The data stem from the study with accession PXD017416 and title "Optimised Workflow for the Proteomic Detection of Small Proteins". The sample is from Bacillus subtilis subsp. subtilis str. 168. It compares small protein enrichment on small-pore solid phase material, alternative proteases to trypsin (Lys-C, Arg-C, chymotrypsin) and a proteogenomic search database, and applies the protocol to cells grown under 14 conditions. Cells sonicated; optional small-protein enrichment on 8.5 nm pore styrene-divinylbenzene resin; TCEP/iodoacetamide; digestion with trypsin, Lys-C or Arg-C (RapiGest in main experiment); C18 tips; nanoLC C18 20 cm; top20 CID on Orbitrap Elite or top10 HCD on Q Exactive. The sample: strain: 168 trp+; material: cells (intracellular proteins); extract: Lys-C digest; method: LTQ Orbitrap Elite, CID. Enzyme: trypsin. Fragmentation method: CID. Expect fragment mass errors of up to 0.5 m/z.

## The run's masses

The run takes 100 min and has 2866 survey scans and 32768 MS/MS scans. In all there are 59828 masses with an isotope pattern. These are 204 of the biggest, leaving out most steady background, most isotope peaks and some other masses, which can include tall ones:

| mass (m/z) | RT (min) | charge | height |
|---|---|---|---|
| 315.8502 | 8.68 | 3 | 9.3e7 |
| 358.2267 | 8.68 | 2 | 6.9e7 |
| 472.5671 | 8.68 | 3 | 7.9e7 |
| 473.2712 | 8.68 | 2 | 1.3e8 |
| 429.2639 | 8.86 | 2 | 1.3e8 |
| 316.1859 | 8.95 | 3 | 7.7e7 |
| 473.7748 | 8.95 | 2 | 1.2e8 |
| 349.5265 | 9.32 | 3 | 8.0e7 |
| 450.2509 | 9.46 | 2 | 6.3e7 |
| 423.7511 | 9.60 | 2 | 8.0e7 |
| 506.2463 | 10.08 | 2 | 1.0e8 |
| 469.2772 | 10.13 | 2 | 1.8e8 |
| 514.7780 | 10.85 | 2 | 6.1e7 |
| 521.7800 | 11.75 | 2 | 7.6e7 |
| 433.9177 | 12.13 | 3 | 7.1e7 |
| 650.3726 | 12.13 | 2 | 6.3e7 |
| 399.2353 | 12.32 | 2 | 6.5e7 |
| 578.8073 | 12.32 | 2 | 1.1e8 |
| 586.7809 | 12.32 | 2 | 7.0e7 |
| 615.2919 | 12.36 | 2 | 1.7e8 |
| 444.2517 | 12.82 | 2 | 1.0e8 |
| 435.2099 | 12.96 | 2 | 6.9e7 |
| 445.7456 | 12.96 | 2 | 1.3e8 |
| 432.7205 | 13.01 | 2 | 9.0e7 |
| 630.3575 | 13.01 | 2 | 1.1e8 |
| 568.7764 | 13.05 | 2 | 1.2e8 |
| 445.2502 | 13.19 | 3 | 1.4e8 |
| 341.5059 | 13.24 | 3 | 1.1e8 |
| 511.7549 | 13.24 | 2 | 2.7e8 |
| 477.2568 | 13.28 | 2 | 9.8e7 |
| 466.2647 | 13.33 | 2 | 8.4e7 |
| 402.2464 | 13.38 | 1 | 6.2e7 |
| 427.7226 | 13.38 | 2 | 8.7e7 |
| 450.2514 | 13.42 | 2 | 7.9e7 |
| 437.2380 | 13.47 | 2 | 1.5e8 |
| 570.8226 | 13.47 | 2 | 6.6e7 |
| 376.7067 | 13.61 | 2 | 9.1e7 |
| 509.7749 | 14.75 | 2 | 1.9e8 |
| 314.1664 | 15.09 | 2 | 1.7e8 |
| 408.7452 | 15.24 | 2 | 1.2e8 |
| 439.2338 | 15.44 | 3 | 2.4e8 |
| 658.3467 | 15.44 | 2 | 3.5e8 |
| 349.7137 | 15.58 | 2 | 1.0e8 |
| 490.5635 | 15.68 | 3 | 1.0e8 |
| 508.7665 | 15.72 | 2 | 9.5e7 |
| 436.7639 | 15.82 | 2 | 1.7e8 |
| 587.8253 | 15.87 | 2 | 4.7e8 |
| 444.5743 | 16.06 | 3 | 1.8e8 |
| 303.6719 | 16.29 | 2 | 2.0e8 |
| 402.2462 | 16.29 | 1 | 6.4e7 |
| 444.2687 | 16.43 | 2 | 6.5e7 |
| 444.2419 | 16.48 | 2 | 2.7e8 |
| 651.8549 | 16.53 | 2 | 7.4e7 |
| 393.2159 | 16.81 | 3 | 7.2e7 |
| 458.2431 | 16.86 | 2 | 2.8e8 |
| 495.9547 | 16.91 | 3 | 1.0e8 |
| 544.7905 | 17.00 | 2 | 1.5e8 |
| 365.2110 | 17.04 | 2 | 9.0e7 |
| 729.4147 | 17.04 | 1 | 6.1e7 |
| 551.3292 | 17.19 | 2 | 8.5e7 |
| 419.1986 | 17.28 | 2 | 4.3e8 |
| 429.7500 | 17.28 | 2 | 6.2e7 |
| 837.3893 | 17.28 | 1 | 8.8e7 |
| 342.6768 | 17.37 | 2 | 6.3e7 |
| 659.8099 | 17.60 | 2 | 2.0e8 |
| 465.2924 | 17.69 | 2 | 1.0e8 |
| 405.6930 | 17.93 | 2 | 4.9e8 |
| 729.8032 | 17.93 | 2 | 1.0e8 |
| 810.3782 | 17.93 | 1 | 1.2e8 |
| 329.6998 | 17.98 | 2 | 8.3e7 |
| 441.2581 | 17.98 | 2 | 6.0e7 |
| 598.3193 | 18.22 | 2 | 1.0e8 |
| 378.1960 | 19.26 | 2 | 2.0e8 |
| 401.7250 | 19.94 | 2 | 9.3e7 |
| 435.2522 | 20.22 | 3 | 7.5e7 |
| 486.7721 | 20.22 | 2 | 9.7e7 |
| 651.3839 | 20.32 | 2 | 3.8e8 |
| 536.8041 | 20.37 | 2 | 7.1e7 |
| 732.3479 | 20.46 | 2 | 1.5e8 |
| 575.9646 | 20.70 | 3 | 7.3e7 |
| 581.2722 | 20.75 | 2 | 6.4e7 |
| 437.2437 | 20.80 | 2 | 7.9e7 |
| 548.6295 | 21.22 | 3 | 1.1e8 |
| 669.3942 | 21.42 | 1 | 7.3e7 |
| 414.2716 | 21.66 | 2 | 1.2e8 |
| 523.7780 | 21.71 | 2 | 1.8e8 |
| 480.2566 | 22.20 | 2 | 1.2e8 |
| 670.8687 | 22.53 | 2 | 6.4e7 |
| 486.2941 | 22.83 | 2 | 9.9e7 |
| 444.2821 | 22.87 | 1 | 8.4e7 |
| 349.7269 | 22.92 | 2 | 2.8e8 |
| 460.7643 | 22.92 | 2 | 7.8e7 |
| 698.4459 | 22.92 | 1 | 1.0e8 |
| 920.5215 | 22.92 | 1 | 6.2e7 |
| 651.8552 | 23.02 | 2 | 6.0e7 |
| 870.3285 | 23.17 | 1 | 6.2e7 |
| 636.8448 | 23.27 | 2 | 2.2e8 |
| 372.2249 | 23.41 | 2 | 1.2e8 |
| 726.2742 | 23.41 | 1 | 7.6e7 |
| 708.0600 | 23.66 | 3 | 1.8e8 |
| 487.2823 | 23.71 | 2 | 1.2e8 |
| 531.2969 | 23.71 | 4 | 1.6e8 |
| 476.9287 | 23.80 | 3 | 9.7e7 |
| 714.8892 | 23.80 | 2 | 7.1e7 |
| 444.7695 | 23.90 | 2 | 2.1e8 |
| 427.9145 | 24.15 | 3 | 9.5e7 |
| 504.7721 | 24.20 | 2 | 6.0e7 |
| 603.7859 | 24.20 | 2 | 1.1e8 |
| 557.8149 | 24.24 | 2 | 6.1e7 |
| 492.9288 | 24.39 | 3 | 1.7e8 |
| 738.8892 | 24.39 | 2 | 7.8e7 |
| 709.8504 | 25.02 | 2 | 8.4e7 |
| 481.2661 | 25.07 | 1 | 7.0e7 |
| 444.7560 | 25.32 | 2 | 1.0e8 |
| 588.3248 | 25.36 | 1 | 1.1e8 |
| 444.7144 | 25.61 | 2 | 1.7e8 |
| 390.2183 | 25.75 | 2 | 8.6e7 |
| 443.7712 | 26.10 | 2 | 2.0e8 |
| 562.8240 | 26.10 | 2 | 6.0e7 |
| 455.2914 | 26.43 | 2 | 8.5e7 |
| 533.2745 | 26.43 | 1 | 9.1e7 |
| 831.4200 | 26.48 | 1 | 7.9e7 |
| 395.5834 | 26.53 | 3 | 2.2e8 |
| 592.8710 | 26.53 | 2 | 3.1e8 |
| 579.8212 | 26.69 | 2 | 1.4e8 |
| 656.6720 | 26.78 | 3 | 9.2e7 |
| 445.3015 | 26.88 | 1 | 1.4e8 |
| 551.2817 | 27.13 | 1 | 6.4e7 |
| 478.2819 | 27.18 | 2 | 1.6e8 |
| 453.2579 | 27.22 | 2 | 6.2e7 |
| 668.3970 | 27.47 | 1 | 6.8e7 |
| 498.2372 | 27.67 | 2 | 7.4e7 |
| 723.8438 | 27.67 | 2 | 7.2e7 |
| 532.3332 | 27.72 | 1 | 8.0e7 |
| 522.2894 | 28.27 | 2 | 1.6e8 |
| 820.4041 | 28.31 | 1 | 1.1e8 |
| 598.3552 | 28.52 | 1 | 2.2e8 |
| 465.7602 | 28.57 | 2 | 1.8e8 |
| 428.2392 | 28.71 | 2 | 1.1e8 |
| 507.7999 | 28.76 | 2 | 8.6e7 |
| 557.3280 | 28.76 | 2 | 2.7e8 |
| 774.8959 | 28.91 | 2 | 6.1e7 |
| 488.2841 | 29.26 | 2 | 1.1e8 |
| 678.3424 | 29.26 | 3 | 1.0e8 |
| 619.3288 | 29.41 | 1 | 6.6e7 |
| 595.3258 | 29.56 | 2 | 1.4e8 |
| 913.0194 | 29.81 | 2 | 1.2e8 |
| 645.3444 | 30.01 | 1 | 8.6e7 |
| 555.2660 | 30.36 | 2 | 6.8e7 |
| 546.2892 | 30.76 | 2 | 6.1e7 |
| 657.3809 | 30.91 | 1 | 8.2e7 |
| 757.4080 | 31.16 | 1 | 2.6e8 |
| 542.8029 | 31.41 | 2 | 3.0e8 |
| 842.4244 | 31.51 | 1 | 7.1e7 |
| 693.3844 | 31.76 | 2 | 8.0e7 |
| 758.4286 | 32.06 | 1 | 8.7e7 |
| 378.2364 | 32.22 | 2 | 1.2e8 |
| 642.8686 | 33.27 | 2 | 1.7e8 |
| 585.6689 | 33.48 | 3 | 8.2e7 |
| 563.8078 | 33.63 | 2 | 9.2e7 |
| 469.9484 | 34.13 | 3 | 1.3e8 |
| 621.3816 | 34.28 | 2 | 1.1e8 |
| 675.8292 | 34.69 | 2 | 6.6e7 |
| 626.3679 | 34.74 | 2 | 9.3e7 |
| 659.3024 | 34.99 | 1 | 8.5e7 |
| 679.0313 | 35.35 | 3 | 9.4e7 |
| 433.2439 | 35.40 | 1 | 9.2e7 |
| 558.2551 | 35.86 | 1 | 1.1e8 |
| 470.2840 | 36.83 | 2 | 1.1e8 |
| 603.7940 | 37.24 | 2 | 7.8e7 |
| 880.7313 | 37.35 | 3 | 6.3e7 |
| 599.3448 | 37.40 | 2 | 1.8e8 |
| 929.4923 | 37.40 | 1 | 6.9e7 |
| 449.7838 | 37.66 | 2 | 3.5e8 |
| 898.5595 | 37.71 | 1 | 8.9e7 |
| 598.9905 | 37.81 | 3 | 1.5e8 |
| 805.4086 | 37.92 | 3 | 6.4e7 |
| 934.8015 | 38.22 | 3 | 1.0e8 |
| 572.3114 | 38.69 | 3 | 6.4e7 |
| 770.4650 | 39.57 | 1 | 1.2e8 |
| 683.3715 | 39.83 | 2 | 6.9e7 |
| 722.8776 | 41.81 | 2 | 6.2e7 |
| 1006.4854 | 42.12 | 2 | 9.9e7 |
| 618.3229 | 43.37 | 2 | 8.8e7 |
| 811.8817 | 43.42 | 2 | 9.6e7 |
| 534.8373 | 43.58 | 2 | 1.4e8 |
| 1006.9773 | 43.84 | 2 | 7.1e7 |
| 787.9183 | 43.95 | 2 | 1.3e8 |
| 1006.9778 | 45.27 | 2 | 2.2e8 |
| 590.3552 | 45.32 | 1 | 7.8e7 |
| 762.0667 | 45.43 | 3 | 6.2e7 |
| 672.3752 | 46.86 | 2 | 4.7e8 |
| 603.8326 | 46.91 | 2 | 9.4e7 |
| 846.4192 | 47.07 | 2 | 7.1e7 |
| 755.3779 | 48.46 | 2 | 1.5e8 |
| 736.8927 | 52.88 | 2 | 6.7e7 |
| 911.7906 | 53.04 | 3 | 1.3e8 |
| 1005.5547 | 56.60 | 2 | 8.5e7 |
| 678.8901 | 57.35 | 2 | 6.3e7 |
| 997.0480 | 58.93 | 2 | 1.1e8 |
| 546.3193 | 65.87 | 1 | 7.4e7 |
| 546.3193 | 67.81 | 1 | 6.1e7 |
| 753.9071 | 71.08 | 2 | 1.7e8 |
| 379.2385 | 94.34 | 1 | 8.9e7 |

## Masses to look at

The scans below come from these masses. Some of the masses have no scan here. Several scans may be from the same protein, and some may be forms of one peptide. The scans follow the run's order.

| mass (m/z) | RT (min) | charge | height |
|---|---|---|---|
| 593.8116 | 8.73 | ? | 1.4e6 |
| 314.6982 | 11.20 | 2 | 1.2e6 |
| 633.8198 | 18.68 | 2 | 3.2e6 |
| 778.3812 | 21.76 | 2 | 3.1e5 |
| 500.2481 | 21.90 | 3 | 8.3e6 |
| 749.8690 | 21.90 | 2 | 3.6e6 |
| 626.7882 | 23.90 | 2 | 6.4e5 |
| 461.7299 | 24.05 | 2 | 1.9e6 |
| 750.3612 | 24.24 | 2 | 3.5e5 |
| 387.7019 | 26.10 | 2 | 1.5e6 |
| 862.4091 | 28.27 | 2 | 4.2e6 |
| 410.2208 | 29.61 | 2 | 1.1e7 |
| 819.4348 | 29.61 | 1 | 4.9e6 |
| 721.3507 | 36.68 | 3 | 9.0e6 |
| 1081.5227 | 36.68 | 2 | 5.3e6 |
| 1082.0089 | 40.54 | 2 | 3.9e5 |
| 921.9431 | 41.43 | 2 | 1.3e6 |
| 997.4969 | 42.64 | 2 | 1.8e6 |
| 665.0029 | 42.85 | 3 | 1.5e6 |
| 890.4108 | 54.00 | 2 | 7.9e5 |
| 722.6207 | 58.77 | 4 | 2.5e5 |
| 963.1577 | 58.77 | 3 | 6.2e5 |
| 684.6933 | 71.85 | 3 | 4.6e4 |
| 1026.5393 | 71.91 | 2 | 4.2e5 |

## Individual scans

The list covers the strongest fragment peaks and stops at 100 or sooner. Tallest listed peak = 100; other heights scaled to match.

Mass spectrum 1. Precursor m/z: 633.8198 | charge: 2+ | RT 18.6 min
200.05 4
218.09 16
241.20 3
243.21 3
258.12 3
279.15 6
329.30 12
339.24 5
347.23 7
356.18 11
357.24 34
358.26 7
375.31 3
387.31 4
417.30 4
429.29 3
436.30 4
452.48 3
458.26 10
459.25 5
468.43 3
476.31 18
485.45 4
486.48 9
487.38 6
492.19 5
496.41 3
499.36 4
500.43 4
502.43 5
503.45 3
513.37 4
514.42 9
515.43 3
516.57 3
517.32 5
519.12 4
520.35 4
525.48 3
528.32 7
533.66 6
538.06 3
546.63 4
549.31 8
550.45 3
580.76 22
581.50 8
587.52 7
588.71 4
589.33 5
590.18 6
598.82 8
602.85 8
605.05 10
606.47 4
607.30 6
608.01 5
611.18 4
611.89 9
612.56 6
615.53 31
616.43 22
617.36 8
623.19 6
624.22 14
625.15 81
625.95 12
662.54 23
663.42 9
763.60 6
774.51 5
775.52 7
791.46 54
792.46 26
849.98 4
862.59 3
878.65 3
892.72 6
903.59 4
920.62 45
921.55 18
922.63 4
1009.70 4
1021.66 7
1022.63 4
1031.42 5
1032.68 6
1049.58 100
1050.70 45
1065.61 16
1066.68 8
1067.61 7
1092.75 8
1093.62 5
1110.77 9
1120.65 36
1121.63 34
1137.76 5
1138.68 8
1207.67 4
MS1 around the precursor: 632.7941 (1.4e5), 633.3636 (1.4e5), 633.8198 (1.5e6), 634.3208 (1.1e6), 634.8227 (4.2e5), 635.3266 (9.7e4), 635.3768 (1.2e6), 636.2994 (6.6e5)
What it could be:
1) RTSFGLEEEAK (99%)
Annotation:
- 218.09: y2
- 241.20: b2-17
- 258.12: b2
- 329.30: y3-18
- 347.23: y3
- 458.26: y4-18
- 476.31: y4
- 492.19: b4
- 549.31: b5
- 550.45: b5 iso1
- 625.15: precursor-18^2
- 662.54: b6
- 663.42: b6 iso1
- 774.51: b7-17
- 775.52: y7
- 791.46: b7
- 792.46: b7 iso1
- 903.59: b8-17
- 920.62: b8
- 921.55: b8 iso1
- 1009.70: y9
- 1049.58: b9
- 1050.70: b9 iso1
- 1110.77: y10
- 1120.65: b10

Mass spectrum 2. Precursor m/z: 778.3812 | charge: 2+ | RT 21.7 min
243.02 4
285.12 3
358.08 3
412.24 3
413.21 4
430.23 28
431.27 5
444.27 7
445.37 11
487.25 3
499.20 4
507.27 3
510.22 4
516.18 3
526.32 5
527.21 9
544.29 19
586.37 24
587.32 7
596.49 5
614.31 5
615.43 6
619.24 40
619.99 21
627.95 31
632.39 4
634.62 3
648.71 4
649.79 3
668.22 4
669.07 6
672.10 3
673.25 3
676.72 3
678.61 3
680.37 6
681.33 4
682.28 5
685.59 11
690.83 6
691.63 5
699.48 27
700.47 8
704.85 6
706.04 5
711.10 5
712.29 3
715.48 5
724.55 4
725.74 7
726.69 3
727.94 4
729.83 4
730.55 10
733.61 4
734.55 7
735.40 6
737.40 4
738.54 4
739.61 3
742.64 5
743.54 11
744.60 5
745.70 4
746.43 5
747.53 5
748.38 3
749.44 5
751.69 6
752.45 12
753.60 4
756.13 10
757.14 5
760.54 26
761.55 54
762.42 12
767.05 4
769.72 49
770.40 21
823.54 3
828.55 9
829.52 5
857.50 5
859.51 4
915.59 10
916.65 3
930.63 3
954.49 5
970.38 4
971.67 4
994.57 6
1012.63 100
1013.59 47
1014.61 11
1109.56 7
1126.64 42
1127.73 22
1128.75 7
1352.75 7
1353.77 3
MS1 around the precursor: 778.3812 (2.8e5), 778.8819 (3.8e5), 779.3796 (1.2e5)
What it could be:
1) WDQNPSELRPE[Carbamidomethyl]K (60%)
2) WDQNPSELRPEK[Carbamidomethyl] (10%)
3) other (30%)
The peaks do not settle the modification site.
Annotation, taking the likeliest candidate:
- 413.21: b3-17
- 430.23: b3 or y3
- 526.32: b4-18
- 527.21: b4-17
- 544.29: b4
- 586.37: y4
- 587.32: y4 iso1
- 627.95: y10^2
- 685.59: y11^2
- 699.48: y5
- 700.47: y5 iso1
- 769.72: precursor-18^2
- 828.55: y6
- 829.52: y6 iso1
- 857.50: b7
- 915.59: y7
- 916.65: y7 iso1
- 994.57: y8-18
- 1012.63: y8
- 1013.59: y8 iso1
- 1126.64: y9
- 1127.73: y9 iso1
- 1352.75: y11-17
- 1353.77: y11-17 iso1

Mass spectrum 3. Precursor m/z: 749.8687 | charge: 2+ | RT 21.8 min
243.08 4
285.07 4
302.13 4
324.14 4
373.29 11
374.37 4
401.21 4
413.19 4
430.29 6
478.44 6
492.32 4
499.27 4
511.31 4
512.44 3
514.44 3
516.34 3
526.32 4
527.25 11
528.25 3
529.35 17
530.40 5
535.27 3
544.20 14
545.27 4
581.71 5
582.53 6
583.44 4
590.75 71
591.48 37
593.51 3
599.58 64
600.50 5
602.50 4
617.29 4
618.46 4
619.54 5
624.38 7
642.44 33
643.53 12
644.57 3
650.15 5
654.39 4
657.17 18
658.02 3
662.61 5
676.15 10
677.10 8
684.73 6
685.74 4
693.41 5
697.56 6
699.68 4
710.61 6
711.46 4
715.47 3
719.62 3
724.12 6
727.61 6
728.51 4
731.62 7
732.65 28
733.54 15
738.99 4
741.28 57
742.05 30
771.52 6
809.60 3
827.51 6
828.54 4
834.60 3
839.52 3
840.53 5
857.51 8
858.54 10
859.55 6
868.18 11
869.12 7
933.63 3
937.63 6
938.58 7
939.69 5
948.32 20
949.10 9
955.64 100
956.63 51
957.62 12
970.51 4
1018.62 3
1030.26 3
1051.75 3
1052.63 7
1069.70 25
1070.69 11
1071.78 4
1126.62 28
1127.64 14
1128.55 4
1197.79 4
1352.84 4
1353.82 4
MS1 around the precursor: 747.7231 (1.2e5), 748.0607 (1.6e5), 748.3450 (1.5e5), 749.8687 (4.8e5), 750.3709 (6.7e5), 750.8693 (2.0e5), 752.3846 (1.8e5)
What it could be:
1) WDQNPSELRPEK (99%)
Annotation:
- 302.13: b2
- 373.29: y3
- 374.37: y3 iso1
- 413.19: b3-17
- 430.29: b3
- 516.34: a4
- 526.32: b4-18
- 527.25: b4-17
- 528.25: b4-17 iso1
- 529.35: y4
- 530.40: y4 iso1
- 544.20: b4
- 545.27: b4 iso1
- 599.58: y10^2
- 642.44: y5
- 643.53: y5 iso1
- 657.17: y11^2
- 741.28: precursor-18^2
- 771.52: y6
- 857.51: b7
- 858.54: y7
- 859.55: y7 iso1
- 937.63: y8-18
- 938.58: y8-17
- 939.69: y8-17 iso1
- 955.64: y8
- 956.63: y8 iso1
- 970.51: b8
- 1052.63: y9-17
- 1069.70: y9
- 1070.69: y9 iso1
- 1126.62: b9
- 1127.64: b9 iso1
- 1197.79: y10

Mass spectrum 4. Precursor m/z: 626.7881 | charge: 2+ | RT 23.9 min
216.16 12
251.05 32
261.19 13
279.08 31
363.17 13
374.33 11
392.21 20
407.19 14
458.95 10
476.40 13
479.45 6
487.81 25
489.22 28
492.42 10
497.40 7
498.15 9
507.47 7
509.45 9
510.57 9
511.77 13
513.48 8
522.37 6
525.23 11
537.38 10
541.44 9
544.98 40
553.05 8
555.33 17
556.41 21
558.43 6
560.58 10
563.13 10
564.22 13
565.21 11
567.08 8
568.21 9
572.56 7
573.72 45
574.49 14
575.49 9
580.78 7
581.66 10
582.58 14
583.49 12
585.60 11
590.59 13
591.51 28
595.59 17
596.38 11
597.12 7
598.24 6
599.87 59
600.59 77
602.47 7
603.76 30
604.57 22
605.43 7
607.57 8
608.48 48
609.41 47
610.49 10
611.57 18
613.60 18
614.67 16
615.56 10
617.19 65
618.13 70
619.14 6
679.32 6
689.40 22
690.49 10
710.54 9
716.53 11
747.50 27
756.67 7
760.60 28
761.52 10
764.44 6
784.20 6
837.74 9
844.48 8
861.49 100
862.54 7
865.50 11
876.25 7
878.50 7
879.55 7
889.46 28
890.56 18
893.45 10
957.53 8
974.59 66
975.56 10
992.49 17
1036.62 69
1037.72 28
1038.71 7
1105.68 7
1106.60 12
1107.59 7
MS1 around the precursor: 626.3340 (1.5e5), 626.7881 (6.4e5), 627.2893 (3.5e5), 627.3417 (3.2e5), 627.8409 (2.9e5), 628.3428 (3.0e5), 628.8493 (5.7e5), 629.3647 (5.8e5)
What it could be:
1) DYINEEEVNK (99%)
Annotation:
- 251.05: a2
- 261.19: y2 or b2-18
- 279.08: b2
- 374.33: b3-18 or y6^2
- 392.21: b3
- 487.81: y8^2
- 489.22: y4 or b4-17
- 747.50: y6
- 764.44: b6
- 844.48: y7-17
- 861.49: y7
- 862.54: y7 iso1
- 876.25: b7-17
- 893.45: b7
- 974.59: y8
- 975.56: y8 iso1
- 992.49: b8
- 1106.60: b9
- 1107.59: b9 iso1

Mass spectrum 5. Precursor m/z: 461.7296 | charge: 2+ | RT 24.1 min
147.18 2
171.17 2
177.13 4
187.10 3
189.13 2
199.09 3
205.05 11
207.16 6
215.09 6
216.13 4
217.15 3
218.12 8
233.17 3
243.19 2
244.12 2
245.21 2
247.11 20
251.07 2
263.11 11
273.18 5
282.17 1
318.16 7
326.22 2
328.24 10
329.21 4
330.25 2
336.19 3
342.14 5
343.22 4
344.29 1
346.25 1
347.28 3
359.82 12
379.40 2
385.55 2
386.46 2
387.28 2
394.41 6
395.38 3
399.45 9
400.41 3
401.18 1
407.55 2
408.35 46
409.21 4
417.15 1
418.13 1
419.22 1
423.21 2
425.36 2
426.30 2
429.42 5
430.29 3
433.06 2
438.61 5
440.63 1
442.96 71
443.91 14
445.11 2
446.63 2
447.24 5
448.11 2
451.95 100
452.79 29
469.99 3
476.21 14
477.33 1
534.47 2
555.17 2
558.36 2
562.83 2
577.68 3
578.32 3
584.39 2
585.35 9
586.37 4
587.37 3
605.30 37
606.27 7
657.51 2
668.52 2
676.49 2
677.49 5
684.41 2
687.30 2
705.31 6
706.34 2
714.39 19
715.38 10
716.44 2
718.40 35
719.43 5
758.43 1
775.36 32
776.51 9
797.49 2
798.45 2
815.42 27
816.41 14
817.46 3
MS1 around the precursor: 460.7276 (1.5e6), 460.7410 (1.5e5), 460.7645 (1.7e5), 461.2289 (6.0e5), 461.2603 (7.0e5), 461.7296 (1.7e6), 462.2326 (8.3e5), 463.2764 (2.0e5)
Relative to scan 1, the neutral mass is about 344.18 Da lighter. Shared peaks include that scan's y2, y3, y4 and y7. Moved by the same mass: scan 1's b5 to 205.05 (b2 here), b6 to 318.16 (b3 here), b7 to 447.24 (b4 here), b9 to 705.31 (b6 here).
What it could be:
1) FGLEEEAK (99%)
Annotation:
- 177.13: a2
- 187.10: b2-18
- 205.05: b2
- 218.12: y2
- 318.16: b3
- 347.28: y3
- 359.82: y6^2
- 447.24: b4
- 448.11: b4 iso1
- 476.21: y4
- 477.33: y4 iso1
- 605.30: y5
- 606.27: y5 iso1
- 705.31: b6
- 706.34: b6 iso1
- 718.40: y6
- 719.43: y6 iso1
- 775.36: y7
- 776.51: y7 iso1

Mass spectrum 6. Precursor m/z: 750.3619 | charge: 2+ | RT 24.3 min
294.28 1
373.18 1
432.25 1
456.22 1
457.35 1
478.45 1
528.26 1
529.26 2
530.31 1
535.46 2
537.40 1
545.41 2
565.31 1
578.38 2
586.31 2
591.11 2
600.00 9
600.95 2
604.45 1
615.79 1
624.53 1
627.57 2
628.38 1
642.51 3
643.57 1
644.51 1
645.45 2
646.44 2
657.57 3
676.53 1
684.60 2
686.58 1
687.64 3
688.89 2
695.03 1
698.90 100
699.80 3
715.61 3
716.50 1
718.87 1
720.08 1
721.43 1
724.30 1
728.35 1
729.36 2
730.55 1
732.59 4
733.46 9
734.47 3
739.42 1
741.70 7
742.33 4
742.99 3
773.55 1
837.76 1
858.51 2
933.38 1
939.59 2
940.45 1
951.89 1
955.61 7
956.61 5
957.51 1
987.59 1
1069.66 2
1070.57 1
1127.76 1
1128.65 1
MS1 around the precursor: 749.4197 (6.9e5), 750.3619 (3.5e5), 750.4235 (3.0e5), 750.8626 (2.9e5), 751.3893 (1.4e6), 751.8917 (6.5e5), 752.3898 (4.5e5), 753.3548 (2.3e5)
Against scan 3, the neutral mass is about 0.99 Da heavier. Recurring here: that scan's y4, y5, y8, y9, y10^2 and y11^2.
What it could be:
1) WDQ[Deamidated]NPSELRPEK (80%)
2) WDQN[Deamidated]PSELRPEK (15%)
The peaks do not settle the modification site.
Annotation, taking the likeliest candidate:
- 529.26: y4
- 600.00: y10^2
- 642.51: y5
- 643.57: y5 iso1
- 657.57: y11^2
- 729.36: b6
- 730.55: b6 iso1
- 955.61: y8
- 956.61: y8 iso1
- 1069.66: y9
- 1070.57: y9 iso1

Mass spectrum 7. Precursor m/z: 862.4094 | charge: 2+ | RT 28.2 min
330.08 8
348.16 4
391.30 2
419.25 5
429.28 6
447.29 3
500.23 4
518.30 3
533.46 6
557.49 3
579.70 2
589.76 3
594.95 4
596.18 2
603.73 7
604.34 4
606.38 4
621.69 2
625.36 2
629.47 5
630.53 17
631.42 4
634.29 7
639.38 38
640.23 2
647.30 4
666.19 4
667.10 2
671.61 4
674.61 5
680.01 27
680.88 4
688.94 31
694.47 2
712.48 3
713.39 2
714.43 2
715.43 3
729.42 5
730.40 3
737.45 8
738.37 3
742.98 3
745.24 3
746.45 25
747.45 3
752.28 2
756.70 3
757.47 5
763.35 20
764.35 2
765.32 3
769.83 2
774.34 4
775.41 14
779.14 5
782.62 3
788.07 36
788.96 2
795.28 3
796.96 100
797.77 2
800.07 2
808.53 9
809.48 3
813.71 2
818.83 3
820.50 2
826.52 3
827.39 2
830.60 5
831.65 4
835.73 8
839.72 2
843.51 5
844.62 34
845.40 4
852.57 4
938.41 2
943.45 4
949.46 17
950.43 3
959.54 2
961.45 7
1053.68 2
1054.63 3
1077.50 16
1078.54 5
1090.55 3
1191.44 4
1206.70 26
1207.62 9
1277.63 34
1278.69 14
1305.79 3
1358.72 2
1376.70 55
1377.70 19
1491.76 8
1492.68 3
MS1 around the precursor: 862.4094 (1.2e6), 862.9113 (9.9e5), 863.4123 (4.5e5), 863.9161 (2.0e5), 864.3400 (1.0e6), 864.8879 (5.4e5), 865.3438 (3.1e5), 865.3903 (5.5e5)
What it could be:
1) RYVNTEGEQEAVDTL (99%)
Annotation:
- 348.16: y3
- 391.30: a3
- 419.25: b3
- 429.28: y4-18
- 447.29: y4
- 518.30: y5
- 606.38: a5
- 630.53: b11-18^2
- 634.29: b5
- 639.38: b11^2
- 647.30: y6
- 680.01: b12-18^2
- 688.94: b12^2
- 737.45: b13-18^2
- 746.45: b6-17 or b13^2
- 757.47: y7-18
- 763.35: b6
- 764.35: b6 iso1
- 775.41: y7
- 788.07: b14-18^2
- 796.96: b14^2
- 820.50: b7
- 943.45: y9-18
- 949.46: b8
- 950.43: b8 iso1
- 961.45: y9
- 1077.50: b9
- 1078.54: b9 iso1
- 1090.55: y10
- 1206.70: b10
- 1207.62: b10 iso1
- 1277.63: b11
- 1278.69: b11 iso1
- 1358.72: b12-18
- 1376.70: b12
- 1377.70: b12 iso1
- 1491.76: b13
- 1492.68: b13 iso1

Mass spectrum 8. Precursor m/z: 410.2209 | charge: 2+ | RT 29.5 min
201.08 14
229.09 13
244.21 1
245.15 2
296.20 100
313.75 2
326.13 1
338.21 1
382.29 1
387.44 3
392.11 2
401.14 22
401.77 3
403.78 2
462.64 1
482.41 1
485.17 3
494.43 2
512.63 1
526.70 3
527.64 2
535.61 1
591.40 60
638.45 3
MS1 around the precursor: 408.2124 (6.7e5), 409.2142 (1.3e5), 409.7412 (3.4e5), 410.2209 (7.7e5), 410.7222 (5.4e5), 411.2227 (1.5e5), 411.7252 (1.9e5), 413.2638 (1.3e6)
What it could be:
1) DLPGVRY (95%)
Annotation:
- 201.08: a2
- 229.09: b2
- 296.20: y5^2
- 401.14: precursor-18^2
- 494.43: y4
- 591.40: y5
- 638.45: b6

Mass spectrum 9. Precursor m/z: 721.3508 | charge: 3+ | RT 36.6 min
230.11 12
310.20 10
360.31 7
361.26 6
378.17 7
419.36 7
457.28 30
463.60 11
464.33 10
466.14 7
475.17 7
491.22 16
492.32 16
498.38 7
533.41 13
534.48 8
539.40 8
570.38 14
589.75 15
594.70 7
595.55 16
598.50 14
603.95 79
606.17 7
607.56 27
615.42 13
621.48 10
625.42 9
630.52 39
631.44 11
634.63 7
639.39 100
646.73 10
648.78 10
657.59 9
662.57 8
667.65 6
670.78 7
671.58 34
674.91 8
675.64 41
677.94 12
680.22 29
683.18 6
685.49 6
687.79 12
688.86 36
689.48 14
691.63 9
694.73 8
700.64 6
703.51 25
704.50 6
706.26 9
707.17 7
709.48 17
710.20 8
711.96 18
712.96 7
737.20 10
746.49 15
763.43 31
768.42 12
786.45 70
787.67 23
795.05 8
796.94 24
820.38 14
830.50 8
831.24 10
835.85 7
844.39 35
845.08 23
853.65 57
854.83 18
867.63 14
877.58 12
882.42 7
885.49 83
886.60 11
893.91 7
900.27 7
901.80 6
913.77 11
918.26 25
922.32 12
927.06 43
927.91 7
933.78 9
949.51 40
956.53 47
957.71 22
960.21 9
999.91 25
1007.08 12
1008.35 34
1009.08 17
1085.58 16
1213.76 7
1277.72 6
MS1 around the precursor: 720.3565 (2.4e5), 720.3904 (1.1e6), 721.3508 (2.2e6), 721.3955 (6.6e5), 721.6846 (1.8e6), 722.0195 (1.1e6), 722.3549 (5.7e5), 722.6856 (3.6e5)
Against scan 7, this peptide measures about 438.23 Da heavier. Recurring here: scan 7's b3, b6, b7, b8, b11, b11^2, b12^2 and b14^2. Shifted by that mass: scan 7's y3 to 786.45 (y6 here), y4 to 885.49 (y7 here), y5 to 956.53 (y8 here), y6 to 1085.58 (y9 here), y7 to 1213.76 (y10 here).
What it could be:
1) RYVNTEGEQEAVDTLFYK (99%)
Annotation:
- 310.20: y2
- 419.36: b3
- 457.28: y3
- 475.17: b8^2
- 533.41: b4
- 539.40: b9^2
- 570.38: y4
- 598.50: y10-18^2
- 603.95: b10^2
- 607.56: y10^2
- 630.52: b11-18^2
- 639.39: b11^2
- 671.58: y5 or y11^2
- 688.86: b12^2
- 700.64: y12^2
- 746.49: b13^2
- 763.43: b6
- 768.42: y6-18
- 786.45: y6
- 796.94: b14^2
- 820.38: b7
- 853.65: b15^2
- 885.49: y7
- 886.60: y7 iso1
- 922.32: y16^2
- 927.06: b16^2
- 949.51: b8
- 956.53: y8
- 957.71: y8 iso1
- 1008.35: b17^2
- 1085.58: y9
- 1213.76: y10
- 1277.72: b11

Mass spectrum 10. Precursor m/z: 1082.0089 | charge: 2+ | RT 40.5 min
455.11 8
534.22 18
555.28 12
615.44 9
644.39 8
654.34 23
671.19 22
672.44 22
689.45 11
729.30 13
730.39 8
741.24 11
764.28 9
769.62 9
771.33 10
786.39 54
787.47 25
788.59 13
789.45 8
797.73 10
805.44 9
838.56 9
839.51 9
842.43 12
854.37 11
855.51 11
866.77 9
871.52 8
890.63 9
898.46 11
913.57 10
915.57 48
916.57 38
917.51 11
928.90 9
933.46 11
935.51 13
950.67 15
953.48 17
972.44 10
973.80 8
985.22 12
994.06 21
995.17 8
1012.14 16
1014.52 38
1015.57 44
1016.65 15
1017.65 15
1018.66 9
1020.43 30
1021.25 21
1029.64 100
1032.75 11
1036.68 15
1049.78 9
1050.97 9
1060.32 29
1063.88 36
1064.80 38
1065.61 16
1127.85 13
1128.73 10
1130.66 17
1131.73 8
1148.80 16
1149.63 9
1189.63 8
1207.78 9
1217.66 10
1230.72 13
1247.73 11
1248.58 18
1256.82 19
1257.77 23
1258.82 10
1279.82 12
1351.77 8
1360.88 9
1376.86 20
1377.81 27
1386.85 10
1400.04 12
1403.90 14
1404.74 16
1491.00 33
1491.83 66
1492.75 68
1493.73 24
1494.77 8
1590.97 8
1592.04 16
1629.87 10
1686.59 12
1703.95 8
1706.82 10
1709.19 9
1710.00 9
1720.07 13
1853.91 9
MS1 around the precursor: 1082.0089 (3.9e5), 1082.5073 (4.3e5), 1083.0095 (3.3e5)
What it could be:
1) RYVN[Deamidated]TEGEQEAVDTLFYK (85%)
2) other (15%)
Annotation:
- 534.22: b4
- 654.34: y5-17
- 764.28: b6
- 786.39: y6
- 787.47: y6 iso1
- 933.46: b8-17
- 1189.63: b10-18
- 1377.81: b12
- 1492.75: b13
- 1493.73: b13 iso1
- 1629.87: y14
- 1706.82: b15
- 1853.91: b16

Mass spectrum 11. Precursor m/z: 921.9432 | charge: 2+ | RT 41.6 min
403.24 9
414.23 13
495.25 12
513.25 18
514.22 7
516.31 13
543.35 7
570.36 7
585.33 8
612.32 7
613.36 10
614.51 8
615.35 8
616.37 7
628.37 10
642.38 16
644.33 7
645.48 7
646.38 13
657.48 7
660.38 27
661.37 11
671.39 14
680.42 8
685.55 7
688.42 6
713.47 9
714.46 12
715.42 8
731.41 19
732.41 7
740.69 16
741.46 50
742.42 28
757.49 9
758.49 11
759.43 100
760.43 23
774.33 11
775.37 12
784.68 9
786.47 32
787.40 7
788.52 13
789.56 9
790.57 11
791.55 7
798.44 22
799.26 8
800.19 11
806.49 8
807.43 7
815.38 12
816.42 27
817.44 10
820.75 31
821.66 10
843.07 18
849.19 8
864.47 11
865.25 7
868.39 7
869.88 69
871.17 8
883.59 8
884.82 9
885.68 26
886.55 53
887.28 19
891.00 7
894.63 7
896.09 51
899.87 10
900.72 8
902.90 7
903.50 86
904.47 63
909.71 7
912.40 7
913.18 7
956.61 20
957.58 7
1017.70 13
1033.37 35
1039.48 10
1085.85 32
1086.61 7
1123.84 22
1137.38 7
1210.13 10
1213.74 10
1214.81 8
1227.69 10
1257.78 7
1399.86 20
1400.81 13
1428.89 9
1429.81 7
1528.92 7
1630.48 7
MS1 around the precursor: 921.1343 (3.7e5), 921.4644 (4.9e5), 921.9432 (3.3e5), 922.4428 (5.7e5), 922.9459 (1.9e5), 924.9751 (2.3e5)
Against scan 9, the neutral mass is about 319.16 Da lighter. The peaks in common include that scan's y4, y6, y7, y8, y9 and y10.
What it could be:
1) VNTEGEQEAVDTLFYK (99%)
Annotation:
- 543.35: y9^2
- 570.36: y4
- 612.32: b6-18
- 613.36: b6-17
- 671.39: y5
- 741.46: b7-17
- 742.42: b7-17 iso1
- 758.49: b7
- 786.47: y6
- 787.40: y6 iso1
- 885.68: y7
- 913.18: precursor-18^2
- 956.61: y8
- 957.58: y8 iso1
- 1039.48: b10-18
- 1085.85: y9
- 1213.74: y10
- 1214.81: y10 iso1
- 1399.86: y12
- 1400.81: y12 iso1
- 1528.92: y13

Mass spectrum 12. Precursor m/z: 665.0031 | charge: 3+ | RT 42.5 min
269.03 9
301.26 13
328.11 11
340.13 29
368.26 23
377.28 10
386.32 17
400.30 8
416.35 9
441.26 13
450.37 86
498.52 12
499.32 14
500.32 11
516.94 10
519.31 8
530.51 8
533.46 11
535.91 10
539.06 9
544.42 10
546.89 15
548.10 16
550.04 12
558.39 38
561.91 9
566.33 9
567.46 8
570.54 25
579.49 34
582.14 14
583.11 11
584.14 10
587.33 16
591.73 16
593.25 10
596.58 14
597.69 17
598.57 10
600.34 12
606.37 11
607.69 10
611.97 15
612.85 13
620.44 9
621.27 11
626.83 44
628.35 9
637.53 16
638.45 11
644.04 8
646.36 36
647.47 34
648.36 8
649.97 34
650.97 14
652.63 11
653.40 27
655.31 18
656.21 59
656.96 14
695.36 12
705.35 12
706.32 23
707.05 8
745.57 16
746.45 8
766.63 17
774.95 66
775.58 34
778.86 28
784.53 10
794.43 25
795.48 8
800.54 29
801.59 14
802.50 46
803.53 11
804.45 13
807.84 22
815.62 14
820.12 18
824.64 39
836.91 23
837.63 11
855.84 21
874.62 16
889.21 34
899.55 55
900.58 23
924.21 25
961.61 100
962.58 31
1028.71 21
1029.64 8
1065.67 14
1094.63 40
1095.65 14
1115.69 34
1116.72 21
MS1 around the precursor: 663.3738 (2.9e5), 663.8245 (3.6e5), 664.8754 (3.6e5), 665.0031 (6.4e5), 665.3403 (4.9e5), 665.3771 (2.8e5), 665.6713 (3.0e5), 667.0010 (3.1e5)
What it could be:
1) DTEVHIVWNPPWTRDK (99%)
Annotation:
- 400.30: y3-18
- 450.37: y7^2
- 519.31: y4
- 548.10: b9^2
- 596.58: b10^2
- 600.34: y9^2
- 626.83: y15^3
- 649.97: y10^2
- 695.36: b6
- 705.35: y5
- 774.95: y12^2
- 794.43: b7
- 795.48: b7 iso1
- 802.50: y6
- 803.53: y6 iso1
- 824.64: y13^2
- 889.21: y14^2
- 899.55: y7
- 900.58: y7 iso1
- 924.21: b15^2
- 1094.63: b9
- 1095.65: b9 iso1

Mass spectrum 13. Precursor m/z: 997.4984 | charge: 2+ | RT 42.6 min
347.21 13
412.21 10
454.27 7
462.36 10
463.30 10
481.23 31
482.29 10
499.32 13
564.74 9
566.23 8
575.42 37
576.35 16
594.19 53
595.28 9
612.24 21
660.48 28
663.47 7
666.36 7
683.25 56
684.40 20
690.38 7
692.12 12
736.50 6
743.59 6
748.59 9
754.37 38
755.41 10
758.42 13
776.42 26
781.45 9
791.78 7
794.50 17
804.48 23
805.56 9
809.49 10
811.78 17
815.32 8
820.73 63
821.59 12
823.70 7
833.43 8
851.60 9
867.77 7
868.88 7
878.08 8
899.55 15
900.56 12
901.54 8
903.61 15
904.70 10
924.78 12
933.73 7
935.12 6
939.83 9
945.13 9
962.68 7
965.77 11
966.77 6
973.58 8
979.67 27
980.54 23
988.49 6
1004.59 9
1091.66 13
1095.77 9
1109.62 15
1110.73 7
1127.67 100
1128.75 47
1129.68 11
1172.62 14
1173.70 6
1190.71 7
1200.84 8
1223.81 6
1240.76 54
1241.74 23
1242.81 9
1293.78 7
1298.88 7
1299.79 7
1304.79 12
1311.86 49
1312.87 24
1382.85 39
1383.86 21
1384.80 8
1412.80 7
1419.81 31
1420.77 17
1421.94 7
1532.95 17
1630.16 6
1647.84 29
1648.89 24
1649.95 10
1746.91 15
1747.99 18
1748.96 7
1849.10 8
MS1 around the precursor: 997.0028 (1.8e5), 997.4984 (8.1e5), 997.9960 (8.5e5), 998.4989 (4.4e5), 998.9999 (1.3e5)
What it could be:
1) DTEVHIVWN[Deamidated]PPWTRDK (30%)
2) EHPRALQASVEIAEQC[Carbamidomethyl]R (5%)
3) other (65%)
The evidence is split between these peptides.
Annotation, taking the likeliest candidate:
- 776.42: b7-18
- 794.50: b7
- 899.55: y7
- 988.49: precursor-18^2
- 1299.79: y10
- 1412.80: y11

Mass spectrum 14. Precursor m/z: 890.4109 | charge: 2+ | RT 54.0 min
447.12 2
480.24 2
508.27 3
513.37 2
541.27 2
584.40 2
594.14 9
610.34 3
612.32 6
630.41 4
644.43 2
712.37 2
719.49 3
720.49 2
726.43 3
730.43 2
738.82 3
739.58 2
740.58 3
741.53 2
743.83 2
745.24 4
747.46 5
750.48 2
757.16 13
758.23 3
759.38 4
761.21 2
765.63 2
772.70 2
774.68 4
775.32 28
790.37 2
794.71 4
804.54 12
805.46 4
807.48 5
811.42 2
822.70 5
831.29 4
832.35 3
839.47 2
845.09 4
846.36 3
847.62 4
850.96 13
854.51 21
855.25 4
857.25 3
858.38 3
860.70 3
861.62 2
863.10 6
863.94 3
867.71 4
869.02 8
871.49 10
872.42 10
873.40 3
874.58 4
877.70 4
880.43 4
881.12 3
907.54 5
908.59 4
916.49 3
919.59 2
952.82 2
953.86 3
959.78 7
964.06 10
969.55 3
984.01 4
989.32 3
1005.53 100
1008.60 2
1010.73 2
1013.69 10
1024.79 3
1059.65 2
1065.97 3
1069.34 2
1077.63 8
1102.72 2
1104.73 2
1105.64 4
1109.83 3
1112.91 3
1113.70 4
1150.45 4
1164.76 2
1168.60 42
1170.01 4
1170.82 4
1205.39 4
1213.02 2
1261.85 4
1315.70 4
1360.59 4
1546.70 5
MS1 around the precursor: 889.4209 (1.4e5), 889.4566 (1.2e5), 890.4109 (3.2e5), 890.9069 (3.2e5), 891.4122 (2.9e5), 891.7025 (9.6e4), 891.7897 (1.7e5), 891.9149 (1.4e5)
What it could be:
1) DFDSFYPYDPISVSK (99%)
Annotation:
- 447.12: b4-18
- 594.14: b5-18
- 630.41: y6
- 757.16: b6-18
- 758.23: b6-18 iso1
- 775.32: b6
- 872.42: b7
- 873.40: b7 iso1
- 1005.53: y9
- 1150.45: b9
- 1168.60: y10
- 1315.70: y11
- 1360.59: b11
- 1546.70: b13

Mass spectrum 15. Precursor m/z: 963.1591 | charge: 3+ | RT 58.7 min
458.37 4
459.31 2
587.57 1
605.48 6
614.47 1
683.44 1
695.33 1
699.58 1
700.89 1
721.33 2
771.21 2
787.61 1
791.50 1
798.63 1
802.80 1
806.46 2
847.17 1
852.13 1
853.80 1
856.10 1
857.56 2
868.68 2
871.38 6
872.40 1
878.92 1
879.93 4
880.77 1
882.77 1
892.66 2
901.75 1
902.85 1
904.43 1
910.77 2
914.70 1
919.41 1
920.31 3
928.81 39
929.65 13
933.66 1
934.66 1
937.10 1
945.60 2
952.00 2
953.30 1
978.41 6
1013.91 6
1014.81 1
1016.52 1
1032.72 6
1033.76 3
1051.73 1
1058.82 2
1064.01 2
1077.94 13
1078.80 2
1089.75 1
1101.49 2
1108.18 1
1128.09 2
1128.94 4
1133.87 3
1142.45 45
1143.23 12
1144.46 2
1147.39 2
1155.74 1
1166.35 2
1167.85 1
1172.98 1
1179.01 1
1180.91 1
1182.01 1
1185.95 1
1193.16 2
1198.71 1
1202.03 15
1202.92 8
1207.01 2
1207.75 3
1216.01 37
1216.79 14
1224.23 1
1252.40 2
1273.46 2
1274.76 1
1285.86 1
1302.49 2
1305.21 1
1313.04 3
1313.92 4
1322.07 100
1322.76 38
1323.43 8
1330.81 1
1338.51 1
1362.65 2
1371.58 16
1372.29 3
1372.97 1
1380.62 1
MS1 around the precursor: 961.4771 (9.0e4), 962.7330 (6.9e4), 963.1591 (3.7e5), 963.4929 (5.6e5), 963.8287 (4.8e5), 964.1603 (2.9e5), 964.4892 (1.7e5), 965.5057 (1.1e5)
What it could be:
1) ANVLESSRLWREVAEDVAQEFPDVK (99%)
Annotation:
- 458.37: y4
- 605.48: y5
- 771.21: b13^2
- 857.56: b8
- 871.38: b15^2
- 928.81: b16^2
- 978.41: b17^2
- 1013.91: b18^2
- 1032.72: y9
- 1033.76: y9 iso1
- 1077.94: b19^2
- 1142.45: b20^2
- 1216.01: b21^2
- 1322.07: b23^2
- 1371.58: b24^2

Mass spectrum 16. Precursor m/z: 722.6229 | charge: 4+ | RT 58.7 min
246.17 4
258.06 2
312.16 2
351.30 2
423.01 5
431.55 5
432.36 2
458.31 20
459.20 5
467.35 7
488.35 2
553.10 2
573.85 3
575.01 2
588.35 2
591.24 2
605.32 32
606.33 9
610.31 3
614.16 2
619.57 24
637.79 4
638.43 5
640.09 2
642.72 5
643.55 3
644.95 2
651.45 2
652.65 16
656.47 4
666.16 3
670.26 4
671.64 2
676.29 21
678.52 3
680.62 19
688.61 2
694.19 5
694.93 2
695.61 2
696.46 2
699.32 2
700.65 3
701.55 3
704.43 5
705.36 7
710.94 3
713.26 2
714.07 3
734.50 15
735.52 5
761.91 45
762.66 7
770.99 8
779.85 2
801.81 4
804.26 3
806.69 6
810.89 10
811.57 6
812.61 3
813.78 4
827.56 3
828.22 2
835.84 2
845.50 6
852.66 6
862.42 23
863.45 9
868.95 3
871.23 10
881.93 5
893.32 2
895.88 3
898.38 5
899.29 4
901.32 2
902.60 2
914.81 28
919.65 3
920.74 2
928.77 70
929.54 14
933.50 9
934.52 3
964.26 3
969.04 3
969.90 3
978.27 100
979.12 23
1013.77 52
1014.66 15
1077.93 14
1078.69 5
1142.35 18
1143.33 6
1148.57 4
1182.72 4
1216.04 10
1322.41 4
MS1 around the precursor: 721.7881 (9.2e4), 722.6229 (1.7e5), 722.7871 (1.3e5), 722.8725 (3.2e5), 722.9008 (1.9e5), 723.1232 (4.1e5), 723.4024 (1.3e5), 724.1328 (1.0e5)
The same neutral mass as scan 15, at another charge and at about the same time. Recurring here: scan 15's b16^2, b17^2, b18^2, b19^2, b20^2, b21^2, y4 and y5.
What it could be:
1) ANVLESSRLWREVAEDVAQEFPDVK (99%)
Annotation:
- 246.17: y2
- 458.31: y4
- 459.20: y4 iso1
- 588.35: y5-17
- 605.32: y5
- 606.33: y5 iso1
- 619.57: b16^3
- 652.65: b17^3
- 676.29: b18^3
- 734.50: y6
- 735.52: y6 iso1
- 761.91: b20^3 or b13-18^2
- 770.99: b13^2
- 810.89: b21^3
- 862.42: y7
- 863.45: y7 iso1
- 871.23: b15^2
- 914.81: b24^3
- 928.77: b16^2
- 933.50: y8
- 934.52: y8 iso1
- 978.27: b17^2
- 1013.77: b18^2
- 1077.93: b19^2
- 1142.35: b20^2
- 1216.04: b21^2

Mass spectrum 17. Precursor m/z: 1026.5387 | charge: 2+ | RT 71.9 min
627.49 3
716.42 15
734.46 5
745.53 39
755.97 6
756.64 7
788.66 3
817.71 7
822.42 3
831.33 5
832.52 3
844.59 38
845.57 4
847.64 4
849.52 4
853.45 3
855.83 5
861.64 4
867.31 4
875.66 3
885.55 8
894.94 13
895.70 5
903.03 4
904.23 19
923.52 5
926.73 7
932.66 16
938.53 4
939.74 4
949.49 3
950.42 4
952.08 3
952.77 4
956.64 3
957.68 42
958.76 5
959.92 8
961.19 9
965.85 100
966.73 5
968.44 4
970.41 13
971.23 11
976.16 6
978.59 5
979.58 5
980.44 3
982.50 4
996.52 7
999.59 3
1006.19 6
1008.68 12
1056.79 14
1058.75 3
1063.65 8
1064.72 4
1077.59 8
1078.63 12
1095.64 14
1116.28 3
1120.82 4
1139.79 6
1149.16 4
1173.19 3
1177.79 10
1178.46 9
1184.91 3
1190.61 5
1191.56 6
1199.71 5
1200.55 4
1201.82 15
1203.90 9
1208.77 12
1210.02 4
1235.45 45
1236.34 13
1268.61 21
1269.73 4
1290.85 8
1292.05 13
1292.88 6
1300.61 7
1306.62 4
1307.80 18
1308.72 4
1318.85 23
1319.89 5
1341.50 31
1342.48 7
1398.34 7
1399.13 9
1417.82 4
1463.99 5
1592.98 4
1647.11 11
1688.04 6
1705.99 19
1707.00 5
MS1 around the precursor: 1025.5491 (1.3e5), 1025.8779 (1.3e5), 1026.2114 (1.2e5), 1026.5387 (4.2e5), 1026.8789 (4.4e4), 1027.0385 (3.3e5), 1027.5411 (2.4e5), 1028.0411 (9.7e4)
What it could be:
1) EYIDNVDFVIVRELTGGL (99%)
Annotation:
- 716.42: b6-18
- 734.46: b6
- 745.53: y7
- 844.59: y8
- 845.57: y8 iso1
- 849.52: b7
- 904.23: b15^2
- 932.66: b16^2
- 939.74: y9-18
- 957.68: y9
- 958.76: y9 iso1
- 961.19: b17^2
- 978.59: b8-18
- 979.58: b8-17
- 980.44: b8-17 iso1
- 996.52: b8
- 1056.79: y10
- 1077.59: b9-18
- 1078.63: b9-17
- 1095.64: b9
- 1190.61: b10-18
- 1203.90: y11
- 1208.77: b10
- 1307.80: b11
- 1308.72: b11 iso1
- 1318.85: y12
- 1319.89: y12 iso1
- 1417.82: y13
- 1463.99: b12
- 1592.98: b13
- 1647.11: y15
- 1688.04: b14-18
- 1705.99: b14
- 1707.00: b14 iso1

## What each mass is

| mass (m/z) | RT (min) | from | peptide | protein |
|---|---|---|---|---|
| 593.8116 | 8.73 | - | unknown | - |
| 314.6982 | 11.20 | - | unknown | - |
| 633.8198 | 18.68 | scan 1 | RTSFGLEEEAK | leuB |
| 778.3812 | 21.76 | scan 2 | WDQNPSELRPE[Carbamidomethyl]K (uncertain) | leuB, if the peptide is right |
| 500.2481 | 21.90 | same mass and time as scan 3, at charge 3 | WDQNPSELRPEK | leuB |
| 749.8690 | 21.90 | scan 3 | WDQNPSELRPEK | leuB |
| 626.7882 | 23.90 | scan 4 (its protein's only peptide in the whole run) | DYINEEEVNK | yopR (rests on one peptide) |
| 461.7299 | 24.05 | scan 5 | FGLEEEAK | leuB |
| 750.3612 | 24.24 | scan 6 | WDQ[Deamidated]NPSELRPEK (site uncertain) | leuB |
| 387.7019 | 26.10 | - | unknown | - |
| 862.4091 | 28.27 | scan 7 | RYVNTEGEQEAVDTL | leuB |
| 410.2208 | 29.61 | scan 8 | DLPGVRY | rpsL |
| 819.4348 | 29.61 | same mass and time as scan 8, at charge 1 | DLPGVRY | rpsL |
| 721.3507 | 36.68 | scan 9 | RYVNTEGEQEAVDTLFYK | leuB |
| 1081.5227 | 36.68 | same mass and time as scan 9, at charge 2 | RYVNTEGEQEAVDTLFYK | leuB |
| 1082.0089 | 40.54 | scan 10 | RYVN[Deamidated]TEGEQEAVDTLFYK | leuB |
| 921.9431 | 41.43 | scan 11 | VNTEGEQEAVDTLFYK | leuB |
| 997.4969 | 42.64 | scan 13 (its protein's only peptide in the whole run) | DTEVHIVWN[Deamidated]PPWTRDK (only a guess) | yitW, if the peptide is right (rests on one peptide) |
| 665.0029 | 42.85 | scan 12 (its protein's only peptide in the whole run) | DTEVHIVWNPPWTRDK | yitW (rests on one peptide) |
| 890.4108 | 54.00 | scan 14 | DFDSFYPYDPISVSK | yxeB |
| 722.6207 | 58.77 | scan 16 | ANVLESSRLWREVAEDVAQEFPDVK | leuB |
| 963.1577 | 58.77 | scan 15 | ANVLESSRLWREVAEDVAQEFPDVK | leuB |
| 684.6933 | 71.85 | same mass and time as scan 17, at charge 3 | EYIDNVDFVIVRELTGGL | leuB |
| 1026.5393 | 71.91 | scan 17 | EYIDNVDFVIVRELTGGL | leuB |

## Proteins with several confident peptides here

- Scans 1, 3, 5, 6, 7, 9, 10, 11, 15, 16 and 17: 8 peptides of 3-isopropylmalate dehydrogenase (leuB, P05645). These scans cover residues 79-90, 123-140, 148-165, 193-217 and 307-317 of its 365 residues. Scan 2 may belong here too.